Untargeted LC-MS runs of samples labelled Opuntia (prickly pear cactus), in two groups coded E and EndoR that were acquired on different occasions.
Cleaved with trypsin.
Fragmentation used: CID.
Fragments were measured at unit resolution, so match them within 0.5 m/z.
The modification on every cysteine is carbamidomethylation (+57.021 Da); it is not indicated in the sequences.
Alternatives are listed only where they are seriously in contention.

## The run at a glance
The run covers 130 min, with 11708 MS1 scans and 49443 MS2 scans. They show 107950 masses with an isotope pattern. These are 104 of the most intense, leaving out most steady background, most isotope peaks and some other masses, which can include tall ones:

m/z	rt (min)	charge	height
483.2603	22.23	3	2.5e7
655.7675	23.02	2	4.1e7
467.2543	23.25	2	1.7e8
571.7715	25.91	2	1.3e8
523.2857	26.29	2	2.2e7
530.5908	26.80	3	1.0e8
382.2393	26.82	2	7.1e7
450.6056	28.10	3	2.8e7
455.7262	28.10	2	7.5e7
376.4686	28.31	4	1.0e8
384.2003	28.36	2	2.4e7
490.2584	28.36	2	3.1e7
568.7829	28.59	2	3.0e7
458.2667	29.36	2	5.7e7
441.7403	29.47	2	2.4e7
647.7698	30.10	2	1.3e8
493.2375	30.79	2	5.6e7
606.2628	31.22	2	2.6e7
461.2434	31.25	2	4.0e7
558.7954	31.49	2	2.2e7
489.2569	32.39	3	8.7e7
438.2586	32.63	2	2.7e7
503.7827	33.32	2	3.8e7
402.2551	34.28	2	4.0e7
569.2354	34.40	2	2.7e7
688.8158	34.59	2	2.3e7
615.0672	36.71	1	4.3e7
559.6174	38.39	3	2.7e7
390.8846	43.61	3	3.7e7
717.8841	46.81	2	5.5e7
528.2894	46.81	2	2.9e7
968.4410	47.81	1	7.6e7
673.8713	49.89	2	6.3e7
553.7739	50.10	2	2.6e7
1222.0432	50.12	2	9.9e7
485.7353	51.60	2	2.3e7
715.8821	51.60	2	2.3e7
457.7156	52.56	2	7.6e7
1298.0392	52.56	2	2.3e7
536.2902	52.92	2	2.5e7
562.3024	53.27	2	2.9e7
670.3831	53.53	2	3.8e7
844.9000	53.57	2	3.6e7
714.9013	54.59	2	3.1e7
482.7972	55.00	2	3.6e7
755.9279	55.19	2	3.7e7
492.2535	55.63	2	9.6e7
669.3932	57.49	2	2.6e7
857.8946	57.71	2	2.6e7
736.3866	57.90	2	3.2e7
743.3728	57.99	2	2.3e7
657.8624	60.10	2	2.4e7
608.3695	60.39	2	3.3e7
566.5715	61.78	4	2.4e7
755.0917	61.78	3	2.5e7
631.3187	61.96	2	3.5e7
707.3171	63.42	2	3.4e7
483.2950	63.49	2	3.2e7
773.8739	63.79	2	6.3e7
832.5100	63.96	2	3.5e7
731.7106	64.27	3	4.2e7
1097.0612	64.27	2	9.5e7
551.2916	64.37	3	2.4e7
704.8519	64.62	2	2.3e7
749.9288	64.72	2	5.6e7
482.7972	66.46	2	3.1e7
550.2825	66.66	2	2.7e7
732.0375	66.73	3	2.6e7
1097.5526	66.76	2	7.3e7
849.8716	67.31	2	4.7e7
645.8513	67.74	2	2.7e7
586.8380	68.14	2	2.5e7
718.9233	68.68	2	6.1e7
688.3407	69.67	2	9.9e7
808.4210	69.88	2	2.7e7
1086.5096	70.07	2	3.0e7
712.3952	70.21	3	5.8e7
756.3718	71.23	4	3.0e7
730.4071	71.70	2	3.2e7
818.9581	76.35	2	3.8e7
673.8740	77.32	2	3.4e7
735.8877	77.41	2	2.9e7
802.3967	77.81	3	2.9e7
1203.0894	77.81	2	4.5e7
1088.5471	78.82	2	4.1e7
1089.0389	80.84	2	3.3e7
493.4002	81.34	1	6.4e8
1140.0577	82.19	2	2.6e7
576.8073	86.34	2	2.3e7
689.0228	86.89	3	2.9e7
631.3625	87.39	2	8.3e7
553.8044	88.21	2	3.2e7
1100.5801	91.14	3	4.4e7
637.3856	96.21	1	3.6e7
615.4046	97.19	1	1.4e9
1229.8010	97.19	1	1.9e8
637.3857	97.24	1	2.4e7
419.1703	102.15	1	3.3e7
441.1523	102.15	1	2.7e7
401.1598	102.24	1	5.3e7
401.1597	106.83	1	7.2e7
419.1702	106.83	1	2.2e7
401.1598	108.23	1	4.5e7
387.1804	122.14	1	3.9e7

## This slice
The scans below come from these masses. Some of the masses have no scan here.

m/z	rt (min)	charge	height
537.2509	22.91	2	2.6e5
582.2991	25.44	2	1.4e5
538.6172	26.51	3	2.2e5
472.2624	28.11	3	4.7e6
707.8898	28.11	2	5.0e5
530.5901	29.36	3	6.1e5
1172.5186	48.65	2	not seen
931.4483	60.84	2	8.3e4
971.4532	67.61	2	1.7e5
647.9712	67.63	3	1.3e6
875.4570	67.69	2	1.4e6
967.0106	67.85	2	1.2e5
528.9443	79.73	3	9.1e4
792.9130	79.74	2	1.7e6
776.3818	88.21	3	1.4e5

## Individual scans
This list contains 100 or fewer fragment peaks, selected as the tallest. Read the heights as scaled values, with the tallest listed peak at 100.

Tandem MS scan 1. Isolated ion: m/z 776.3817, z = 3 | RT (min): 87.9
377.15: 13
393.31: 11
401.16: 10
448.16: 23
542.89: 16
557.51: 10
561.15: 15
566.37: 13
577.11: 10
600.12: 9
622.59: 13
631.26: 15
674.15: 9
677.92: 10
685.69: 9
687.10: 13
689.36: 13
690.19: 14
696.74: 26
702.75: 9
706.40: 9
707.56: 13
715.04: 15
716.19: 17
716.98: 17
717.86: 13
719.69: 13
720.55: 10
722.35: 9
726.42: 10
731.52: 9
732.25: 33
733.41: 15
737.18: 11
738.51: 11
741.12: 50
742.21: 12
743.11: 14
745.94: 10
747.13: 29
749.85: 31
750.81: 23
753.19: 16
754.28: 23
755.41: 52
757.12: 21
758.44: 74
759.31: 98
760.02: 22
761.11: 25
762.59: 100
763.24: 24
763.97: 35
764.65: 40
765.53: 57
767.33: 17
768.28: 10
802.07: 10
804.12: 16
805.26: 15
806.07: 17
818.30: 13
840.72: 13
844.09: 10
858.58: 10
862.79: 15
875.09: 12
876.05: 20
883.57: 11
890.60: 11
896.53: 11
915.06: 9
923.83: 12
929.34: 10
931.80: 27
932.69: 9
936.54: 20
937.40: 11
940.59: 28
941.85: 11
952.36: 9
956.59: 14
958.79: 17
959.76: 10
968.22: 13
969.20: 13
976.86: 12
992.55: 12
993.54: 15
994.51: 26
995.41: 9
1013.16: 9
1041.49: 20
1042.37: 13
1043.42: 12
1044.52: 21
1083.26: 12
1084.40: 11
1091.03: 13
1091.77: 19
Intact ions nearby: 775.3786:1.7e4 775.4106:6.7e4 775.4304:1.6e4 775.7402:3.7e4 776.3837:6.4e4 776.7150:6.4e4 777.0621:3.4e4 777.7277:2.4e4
ID: KQDDGPYPTELM[Oxidation]DFLIAMVK
Estimated probability: 90%
Could also be: KQDDGPYPTELMDFLIAM[Oxidation]VK (10%)
Labelled peaks (best match): [(377.15, "y3"), (448.16, "y4"), (566.37, "b10 2+"), (762.59, "y13 2+"), (844.09, "y14 2+"), (936.54, "y8"), (937.40, "y8 isotope"), (940.59, "b16 2+"), (1041.49, "b18 2+"), (1091.03, "b19 2+ or y19-H2O 2+")]

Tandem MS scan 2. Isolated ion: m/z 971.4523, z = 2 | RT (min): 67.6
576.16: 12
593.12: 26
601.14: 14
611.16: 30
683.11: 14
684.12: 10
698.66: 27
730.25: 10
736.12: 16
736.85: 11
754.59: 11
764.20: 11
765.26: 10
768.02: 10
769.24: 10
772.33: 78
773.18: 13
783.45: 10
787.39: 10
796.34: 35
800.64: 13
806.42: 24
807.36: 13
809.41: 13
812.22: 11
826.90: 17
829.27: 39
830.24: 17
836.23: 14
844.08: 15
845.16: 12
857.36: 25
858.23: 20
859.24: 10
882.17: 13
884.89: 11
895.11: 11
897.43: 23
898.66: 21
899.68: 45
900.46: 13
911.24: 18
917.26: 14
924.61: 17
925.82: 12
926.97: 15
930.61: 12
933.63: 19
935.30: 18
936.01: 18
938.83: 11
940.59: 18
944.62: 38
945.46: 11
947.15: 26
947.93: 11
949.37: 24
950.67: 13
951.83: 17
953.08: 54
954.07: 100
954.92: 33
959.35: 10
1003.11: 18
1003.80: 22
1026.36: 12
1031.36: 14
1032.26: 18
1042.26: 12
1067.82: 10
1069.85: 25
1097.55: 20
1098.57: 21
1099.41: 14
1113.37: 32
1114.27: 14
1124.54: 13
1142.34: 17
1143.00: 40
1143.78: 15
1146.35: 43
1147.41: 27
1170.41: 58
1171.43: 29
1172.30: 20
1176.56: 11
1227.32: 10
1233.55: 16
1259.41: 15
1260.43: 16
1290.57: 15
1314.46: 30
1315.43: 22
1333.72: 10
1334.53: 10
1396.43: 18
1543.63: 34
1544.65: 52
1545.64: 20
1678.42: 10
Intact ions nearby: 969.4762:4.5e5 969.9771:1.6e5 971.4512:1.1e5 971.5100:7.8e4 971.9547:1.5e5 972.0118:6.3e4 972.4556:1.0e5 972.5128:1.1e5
ID: VEWMHIDMAGPVWNEK
Estimated probability: 99%
Labelled peaks: [(576.16, "y4"), (683.11, "b5"), (772.33, "y6"), (773.18, "y6 isotope"), (796.34, "b6"), (829.27, "y7"), (830.24, "y7 isotope"), (857.36, "y14 2+"), (911.24, "b7"), (1031.36, "y9"), (1113.37, "b9"), (1114.27, "b9 isotope"), (1146.35, "y10"), (1147.41, "y10 isotope"), (1170.41, "b10"), (1171.43, "b10 isotope"), (1259.41, "y11"), (1396.43, "y12")]

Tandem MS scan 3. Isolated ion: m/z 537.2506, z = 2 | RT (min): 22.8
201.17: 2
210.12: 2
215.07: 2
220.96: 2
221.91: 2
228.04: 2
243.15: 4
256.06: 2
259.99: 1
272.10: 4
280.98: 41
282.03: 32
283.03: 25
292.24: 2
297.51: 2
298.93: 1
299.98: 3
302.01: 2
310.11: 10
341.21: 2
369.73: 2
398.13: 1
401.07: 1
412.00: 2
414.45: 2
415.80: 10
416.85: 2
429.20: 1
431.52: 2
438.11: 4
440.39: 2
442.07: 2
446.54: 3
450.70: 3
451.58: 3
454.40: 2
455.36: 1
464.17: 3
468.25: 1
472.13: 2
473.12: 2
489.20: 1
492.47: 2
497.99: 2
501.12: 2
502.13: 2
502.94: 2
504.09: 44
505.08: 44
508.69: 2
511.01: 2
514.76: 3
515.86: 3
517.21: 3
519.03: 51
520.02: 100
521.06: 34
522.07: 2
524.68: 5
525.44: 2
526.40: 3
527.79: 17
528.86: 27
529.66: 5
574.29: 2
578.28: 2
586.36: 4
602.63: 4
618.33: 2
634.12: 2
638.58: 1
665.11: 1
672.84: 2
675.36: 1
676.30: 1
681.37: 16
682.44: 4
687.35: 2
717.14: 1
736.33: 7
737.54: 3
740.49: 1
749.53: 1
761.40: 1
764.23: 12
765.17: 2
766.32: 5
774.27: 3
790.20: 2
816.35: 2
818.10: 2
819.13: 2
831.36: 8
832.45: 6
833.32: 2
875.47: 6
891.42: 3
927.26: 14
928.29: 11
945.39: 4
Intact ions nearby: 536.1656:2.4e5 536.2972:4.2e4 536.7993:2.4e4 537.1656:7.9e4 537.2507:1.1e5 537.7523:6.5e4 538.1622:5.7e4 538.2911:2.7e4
ID: not identified

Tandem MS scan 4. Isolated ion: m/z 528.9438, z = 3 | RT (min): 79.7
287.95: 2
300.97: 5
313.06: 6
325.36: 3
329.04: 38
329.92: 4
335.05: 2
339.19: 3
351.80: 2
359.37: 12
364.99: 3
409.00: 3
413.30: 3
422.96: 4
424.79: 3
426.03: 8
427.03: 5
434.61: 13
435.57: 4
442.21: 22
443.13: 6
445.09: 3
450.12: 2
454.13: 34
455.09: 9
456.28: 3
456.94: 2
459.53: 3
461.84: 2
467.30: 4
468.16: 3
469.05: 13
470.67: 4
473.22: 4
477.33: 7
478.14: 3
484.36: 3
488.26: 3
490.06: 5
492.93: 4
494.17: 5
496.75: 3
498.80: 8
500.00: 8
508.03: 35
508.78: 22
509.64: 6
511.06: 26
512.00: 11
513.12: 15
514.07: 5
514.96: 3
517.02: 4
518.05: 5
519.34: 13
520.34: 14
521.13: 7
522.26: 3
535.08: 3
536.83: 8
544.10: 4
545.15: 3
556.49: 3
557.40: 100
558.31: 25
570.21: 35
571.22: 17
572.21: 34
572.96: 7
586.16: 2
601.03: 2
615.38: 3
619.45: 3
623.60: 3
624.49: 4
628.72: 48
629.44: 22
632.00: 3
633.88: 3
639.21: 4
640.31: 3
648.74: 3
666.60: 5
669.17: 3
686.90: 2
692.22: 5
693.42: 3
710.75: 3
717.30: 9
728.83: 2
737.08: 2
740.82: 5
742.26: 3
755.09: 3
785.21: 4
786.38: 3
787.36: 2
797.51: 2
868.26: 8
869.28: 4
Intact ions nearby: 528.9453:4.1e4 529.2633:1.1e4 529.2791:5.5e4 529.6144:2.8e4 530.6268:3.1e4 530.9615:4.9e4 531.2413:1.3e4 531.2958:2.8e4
ID: EWGVPADLFGALPGR
Estimated probability: 99%
Labelled peaks: [(329.04, "y3"), (359.37, "y7 2+"), (434.61, "b8 2+"), (442.21, "y4"), (443.13, "y4 isotope"), (454.13, "b4-H2O"), (455.09, "b4-H2O isotope"), (508.03, "b9 2+"), (513.12, "y5"), (514.07, "y5 isotope"), (536.83, "b10 2+"), (557.40, "y11 2+"), (570.21, "y6"), (571.22, "y6 isotope"), (572.21, "b11 2+"), (628.72, "b12 2+"), (717.30, "y7"), (868.26, "b8"), (869.28, "b8 isotope")]

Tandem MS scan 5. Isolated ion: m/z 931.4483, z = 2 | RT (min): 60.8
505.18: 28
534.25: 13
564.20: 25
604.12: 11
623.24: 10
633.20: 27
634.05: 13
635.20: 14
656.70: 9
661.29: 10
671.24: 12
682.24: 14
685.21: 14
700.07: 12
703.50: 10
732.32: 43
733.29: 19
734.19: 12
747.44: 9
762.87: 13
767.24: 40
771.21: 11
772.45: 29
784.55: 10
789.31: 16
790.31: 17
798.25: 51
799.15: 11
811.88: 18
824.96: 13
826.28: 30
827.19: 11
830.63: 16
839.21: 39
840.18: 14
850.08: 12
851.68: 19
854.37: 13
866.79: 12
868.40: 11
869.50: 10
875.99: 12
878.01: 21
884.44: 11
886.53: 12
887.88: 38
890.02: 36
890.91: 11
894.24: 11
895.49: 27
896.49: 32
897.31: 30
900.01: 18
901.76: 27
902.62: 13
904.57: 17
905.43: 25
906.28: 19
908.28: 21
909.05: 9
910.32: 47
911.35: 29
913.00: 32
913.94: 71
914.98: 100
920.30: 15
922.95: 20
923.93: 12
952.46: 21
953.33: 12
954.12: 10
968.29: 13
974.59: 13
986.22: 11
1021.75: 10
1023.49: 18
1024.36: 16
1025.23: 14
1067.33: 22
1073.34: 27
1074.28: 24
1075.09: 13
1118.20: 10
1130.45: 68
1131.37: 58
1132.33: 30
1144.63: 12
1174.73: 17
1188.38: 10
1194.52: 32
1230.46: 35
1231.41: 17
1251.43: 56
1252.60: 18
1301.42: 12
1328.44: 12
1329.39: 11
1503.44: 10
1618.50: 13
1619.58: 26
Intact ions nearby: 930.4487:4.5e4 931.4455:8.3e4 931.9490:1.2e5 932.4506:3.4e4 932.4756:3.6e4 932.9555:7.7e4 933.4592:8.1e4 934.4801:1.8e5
ID: AADLYVVGYADTYTDPK
Estimated probability: 99%
Labelled peaks: [(534.25, "b5"), (623.24, "y5"), (633.20, "b6"), (634.05, "b6 isotope"), (732.32, "b7"), (733.29, "b7 isotope"), (789.31, "b8"), (839.21, "y7"), (840.18, "y7 isotope"), (910.32, "y8"), (911.35, "y8 isotope"), (952.46, "b9"), (953.33, "b9 isotope"), (1023.49, "b10"), (1073.34, "y9"), (1130.45, "y10"), (1131.37, "y10 isotope"), (1328.44, "y12"), (1329.39, "y12 isotope")]

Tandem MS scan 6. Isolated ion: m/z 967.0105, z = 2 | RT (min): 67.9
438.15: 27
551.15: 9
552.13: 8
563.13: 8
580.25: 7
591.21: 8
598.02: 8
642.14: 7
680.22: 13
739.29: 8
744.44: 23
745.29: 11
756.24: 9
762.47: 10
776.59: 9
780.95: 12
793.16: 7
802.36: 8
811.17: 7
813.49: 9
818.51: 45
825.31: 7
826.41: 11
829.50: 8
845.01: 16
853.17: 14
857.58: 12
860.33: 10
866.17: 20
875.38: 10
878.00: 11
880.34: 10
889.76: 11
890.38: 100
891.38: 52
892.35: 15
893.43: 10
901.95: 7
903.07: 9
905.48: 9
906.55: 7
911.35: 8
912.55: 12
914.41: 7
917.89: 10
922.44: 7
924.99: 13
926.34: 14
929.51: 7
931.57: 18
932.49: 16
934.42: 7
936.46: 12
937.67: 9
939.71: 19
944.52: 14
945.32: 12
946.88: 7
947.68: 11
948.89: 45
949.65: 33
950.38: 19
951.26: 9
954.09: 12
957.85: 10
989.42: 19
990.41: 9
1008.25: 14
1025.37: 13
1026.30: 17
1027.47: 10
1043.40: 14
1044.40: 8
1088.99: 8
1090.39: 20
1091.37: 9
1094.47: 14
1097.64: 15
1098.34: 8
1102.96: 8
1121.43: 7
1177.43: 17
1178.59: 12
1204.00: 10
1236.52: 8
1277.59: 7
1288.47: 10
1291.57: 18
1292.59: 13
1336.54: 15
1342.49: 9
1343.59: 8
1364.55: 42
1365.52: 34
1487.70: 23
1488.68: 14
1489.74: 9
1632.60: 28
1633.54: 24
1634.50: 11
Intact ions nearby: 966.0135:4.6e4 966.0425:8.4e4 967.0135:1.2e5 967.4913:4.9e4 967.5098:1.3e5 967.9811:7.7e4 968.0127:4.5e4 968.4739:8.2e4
ID: MISNPVNSTVPIASEVFK
Estimated probability: 99%
Labelled peaks: [(580.25, "y11-H2O 2+"), (591.21, "y5-H2O"), (642.14, "b6"), (680.22, "y6"), (739.29, "b7-NH3"), (744.44, "y14 2+"), (756.24, "b7"), (825.31, "b8-H2O"), (845.01, "y16 2+"), (890.38, "y8"), (891.38, "y8 isotope"), (926.34, "b9-H2O"), (957.85, "precursor-H2O 2+"), (989.42, "y9"), (990.41, "y9 isotope"), (1025.37, "b10-H2O"), (1026.30, "b10-NH3"), (1027.47, "b10-NH3 isotope"), (1043.40, "b10"), (1044.40, "b10 isotope"), (1090.39, "y10"), (1091.37, "y10 isotope"), (1177.43, "y11"), (1178.59, "y11 isotope"), (1236.52, "b12-NH3"), (1291.57, "y12"), (1292.59, "y12 isotope"), (1487.70, "y14"), (1488.68, "y14 isotope")]

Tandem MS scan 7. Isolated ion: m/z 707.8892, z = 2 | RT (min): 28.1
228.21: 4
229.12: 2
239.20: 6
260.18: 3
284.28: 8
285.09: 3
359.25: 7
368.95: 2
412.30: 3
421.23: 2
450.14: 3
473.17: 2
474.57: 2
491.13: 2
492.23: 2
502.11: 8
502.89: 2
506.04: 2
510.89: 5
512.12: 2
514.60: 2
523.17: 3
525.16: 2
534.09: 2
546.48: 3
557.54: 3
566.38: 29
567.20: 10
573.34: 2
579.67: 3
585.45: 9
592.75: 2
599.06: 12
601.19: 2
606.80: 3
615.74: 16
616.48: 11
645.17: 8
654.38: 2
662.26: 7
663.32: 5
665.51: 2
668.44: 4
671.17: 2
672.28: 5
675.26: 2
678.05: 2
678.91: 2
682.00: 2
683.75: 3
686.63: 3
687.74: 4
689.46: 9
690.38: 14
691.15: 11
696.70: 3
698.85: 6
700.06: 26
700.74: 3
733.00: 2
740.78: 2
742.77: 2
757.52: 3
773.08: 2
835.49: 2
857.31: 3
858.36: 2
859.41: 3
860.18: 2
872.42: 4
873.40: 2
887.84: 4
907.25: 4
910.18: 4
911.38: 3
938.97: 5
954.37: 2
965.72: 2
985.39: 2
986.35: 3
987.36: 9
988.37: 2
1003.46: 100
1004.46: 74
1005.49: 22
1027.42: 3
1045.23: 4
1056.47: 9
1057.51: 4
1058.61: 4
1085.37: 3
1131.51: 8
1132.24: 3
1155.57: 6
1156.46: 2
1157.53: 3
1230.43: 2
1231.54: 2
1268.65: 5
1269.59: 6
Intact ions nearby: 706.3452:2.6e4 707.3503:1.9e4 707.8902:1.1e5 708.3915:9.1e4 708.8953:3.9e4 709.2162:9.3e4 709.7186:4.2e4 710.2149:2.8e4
ID: AIVKPGCSQDVLK
Estimated probability: 99%
Labelled peaks: [(260.18, "y2"), (284.28, "b3"), (359.25, "y3"), (412.30, "b4"), (566.38, "b6"), (567.20, "b6 isotope"), (615.74, "y11 2+"), (689.46, "y6"), (985.39, "y9-H2O"), (1003.46, "y9"), (1004.46, "y9 isotope"), (1056.47, "b10"), (1057.51, "b10 isotope"), (1131.51, "y10"), (1155.57, "b11"), (1156.46, "b11 isotope"), (1268.65, "b12")]

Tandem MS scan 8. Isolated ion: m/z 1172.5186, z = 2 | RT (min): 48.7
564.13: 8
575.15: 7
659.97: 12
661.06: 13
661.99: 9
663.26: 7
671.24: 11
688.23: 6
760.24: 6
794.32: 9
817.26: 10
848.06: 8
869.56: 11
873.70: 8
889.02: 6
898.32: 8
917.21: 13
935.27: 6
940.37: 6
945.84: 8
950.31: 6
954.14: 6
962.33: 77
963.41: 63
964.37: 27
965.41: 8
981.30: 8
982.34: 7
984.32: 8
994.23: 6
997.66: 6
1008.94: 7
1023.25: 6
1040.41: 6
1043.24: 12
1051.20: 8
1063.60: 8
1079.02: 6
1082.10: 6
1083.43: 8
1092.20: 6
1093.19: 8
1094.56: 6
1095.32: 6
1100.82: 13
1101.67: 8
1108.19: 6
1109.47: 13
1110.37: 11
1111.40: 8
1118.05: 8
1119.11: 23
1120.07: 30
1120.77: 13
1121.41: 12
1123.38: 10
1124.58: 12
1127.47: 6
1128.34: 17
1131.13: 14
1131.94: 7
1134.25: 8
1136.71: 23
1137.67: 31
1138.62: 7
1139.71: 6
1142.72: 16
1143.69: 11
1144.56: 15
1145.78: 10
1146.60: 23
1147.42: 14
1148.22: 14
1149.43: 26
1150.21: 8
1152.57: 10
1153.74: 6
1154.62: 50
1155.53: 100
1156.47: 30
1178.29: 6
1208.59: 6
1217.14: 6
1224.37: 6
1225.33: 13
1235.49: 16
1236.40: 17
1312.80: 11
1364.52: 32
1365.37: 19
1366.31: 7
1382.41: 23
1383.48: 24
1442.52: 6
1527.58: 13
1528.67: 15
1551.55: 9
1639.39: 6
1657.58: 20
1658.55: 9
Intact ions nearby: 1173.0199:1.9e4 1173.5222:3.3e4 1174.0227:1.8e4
ID: MLSDGAIEYEDGTPATESQMAK
Estimated probability: 90%
Labelled peaks: [(564.13, "y5"), (575.15, "b6"), (688.23, "b7"), (794.32, "y7"), (817.26, "b8"), (962.33, "y9"), (1109.47, "b10"), (1110.37, "b10 isotope"), (1224.37, "b11"), (1235.49, "y12"), (1364.52, "y13"), (1365.37, "y13 isotope"), (1382.41, "b13"), (1383.48, "b13 isotope"), (1527.58, "y14"), (1528.67, "y14 isotope")]

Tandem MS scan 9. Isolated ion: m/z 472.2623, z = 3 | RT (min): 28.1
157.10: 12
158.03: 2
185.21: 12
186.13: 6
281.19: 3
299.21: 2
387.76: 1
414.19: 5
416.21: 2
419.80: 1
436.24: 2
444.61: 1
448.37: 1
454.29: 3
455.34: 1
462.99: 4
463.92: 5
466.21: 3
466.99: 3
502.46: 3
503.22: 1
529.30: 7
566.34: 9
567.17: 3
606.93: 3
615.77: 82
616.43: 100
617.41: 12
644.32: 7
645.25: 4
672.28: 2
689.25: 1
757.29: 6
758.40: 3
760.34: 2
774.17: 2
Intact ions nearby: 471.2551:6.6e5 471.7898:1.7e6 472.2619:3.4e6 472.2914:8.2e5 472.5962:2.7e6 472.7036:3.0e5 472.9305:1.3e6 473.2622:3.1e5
ID: AIVKPGCSQDVLK
Estimated probability: 90%
Labelled peaks: [(157.10, "a2"), (185.21, "b2"), (502.46, "y9 2+"), (566.34, "b6 or y10 2+"), (606.93, "y11-H2O 2+"), (615.77, "y11 2+")]

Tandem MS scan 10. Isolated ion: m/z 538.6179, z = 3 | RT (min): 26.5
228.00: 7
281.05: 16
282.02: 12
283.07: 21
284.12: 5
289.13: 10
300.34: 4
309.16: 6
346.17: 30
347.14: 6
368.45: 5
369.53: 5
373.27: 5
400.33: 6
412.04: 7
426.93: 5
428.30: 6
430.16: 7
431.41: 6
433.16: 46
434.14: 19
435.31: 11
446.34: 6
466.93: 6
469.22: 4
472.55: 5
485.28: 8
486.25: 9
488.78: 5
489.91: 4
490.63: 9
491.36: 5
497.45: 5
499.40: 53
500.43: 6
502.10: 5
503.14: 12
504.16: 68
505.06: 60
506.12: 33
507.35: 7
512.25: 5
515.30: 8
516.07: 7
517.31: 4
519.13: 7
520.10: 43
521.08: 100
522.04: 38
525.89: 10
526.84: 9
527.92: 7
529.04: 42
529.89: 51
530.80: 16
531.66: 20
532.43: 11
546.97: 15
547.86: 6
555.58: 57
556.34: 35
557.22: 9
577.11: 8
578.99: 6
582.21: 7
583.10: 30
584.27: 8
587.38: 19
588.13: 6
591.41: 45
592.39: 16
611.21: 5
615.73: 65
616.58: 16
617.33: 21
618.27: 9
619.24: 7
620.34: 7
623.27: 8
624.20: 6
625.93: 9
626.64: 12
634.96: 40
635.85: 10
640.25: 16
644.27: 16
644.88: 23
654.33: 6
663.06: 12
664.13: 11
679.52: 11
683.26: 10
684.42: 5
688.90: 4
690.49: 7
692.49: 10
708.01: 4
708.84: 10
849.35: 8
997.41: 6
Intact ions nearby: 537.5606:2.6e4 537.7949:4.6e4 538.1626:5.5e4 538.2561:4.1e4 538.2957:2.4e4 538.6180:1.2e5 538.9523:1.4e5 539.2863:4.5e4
ID: LREQGVDAQIASGGGR
Estimated probability: 99%
Labelled peaks: [(289.13, "y3"), (346.17, "y4"), (373.27, "y8 2+"), (433.16, "y5"), (434.14, "y5 isotope"), (486.25, "y6-H2O"), (499.40, "b9 2+"), (504.16, "y6"), (546.97, "b10-H2O 2+"), (555.58, "b10 2+"), (591.41, "b11 2+"), (617.33, "y7"), (618.27, "y7 isotope"), (625.93, "b12-H2O 2+"), (634.96, "b12 2+"), (683.26, "b6"), (684.42, "b6 isotope"), (997.41, "b9")]

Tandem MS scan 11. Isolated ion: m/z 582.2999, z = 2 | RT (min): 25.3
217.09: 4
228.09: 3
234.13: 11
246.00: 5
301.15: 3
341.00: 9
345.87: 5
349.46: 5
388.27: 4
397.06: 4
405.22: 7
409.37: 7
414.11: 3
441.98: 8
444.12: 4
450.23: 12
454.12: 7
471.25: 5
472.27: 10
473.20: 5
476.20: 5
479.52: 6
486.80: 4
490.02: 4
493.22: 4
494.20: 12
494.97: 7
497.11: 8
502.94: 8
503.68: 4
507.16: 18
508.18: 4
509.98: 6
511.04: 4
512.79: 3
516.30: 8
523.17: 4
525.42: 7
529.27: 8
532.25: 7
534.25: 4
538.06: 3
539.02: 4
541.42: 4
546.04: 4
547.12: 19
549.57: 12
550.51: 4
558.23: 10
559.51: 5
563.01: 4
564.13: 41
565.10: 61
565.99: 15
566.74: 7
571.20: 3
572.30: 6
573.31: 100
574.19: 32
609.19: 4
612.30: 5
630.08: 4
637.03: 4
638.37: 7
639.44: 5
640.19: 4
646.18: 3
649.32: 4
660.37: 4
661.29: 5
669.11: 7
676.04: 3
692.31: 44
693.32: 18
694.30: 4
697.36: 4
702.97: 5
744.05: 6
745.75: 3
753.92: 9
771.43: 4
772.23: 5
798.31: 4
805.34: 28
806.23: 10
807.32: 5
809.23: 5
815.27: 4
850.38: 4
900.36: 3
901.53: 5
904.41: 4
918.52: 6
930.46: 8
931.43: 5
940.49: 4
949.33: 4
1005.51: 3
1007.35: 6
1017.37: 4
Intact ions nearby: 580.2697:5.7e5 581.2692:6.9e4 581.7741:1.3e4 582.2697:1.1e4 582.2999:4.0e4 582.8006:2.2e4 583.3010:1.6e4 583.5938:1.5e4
ID: TGSLINAGTDSK
Estimated probability: 99%
Labelled peaks: [(217.09, "y2-NH3"), (228.09, "b3-H2O"), (234.13, "y2"), (246.00, "b3"), (450.23, "y4"), (472.27, "b5"), (507.16, "y5"), (508.18, "y5 isotope"), (573.31, "precursor-H2O 2+"), (692.31, "y7"), (693.32, "y7 isotope"), (697.36, "b8-NH3"), (805.34, "y8"), (806.23, "y8 isotope"), (918.52, "y9"), (930.46, "b10"), (931.43, "b10 isotope"), (1005.51, "y10")]

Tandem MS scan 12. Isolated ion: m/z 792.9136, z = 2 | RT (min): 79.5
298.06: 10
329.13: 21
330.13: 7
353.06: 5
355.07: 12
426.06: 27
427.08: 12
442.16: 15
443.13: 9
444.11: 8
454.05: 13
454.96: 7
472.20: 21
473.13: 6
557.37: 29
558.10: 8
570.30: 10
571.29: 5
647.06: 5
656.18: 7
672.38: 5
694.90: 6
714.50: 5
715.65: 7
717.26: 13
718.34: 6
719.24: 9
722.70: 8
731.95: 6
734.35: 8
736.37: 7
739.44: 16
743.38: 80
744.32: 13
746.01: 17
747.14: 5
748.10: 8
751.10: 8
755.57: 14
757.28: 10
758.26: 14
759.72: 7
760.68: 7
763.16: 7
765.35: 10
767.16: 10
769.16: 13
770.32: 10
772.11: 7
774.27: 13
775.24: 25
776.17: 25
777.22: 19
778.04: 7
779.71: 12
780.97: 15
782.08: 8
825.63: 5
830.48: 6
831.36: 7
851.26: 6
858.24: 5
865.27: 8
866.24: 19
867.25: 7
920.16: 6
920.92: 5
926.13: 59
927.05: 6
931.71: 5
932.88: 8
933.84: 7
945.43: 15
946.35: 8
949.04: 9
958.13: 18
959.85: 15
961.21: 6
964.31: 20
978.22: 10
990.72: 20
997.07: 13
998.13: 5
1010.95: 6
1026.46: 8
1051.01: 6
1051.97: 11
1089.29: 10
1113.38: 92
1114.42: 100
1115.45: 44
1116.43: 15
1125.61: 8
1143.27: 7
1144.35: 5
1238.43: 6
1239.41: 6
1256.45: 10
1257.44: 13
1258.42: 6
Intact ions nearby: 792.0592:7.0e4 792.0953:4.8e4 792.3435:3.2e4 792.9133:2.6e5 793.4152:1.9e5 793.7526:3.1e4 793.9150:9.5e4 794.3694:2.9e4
The same neutral mass as scan 4, in a different charge state and at about the same time. Shared peaks include scan 4's y3, y4, y6, y7 and y11 2+.
ID: EWGVPADLFGALPGR
Estimated probability: 99%
Labelled peaks: [(298.06, "b2-H2O"), (329.13, "y3"), (355.07, "b3-H2O"), (442.16, "y4"), (454.05, "b4-H2O"), (472.20, "b4"), (473.13, "b4 isotope"), (557.37, "y11 2+"), (570.30, "y6"), (571.29, "y6 isotope"), (717.26, "y7"), (718.34, "y7 isotope"), (830.48, "y8"), (945.43, "y9"), (946.35, "y9 isotope"), (1113.38, "y11"), (1125.61, "b11-H2O"), (1238.43, "b12-H2O"), (1256.45, "b12")]

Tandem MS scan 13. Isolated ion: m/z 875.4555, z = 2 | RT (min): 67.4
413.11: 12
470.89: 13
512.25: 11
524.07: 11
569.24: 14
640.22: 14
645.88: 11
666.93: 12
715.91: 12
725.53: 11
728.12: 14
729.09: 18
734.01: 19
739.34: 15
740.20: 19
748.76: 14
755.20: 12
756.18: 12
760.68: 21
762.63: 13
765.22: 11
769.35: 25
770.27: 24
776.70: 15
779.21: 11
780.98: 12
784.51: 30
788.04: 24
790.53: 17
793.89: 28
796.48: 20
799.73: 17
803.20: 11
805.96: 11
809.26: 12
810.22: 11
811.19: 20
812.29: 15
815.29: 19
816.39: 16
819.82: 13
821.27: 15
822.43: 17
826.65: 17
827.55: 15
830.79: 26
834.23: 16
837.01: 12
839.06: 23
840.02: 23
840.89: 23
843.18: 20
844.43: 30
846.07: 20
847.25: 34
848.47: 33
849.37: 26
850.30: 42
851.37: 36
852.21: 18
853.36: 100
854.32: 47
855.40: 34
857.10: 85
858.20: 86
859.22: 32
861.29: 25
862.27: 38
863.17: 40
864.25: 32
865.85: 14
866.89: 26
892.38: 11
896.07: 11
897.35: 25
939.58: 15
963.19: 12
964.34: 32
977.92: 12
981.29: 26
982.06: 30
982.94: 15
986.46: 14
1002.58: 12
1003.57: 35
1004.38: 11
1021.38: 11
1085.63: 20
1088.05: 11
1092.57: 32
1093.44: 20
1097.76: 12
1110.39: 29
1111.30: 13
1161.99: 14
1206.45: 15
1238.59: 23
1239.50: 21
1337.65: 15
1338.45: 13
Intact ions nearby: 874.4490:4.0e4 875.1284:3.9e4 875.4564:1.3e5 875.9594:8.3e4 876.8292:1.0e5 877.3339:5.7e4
ID: LGLEVQEQPFFDTVK
Estimated probability: 99%
Labelled peaks: [(413.11, "b4"), (512.25, "b5"), (640.22, "b6"), (769.35, "b7"), (853.36, "y7"), (854.32, "y7 isotope"), (897.35, "b8"), (981.29, "y8"), (1110.39, "y9"), (1111.30, "y9 isotope"), (1238.59, "y10"), (1239.50, "y10 isotope"), (1337.65, "y11")]

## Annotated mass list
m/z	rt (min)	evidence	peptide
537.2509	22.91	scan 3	no label
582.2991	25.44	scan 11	TGSLINAGTDSK
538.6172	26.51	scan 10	LREQGVDAQIASGGGR
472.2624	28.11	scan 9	AIVKPGCSQDVLK
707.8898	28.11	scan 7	AIVKPGCSQDVLK
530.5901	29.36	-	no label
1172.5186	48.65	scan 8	MLSDGAIEYEDGTPATESQMAK
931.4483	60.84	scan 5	AADLYVVGYADTYTDPK
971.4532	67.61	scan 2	VEWMHIDMAGPVWNEK
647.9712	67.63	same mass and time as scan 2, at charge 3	VEWMHIDMAGPVWNEK
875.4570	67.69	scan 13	LGLEVQEQPFFDTVK
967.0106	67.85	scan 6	MISNPVNSTVPIASEVFK
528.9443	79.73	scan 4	EWGVPADLFGALPGR
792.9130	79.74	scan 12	EWGVPADLFGALPGR
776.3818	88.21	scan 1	KQDDGPYPTELM[Oxidation]DFLIAMVK (site uncertain)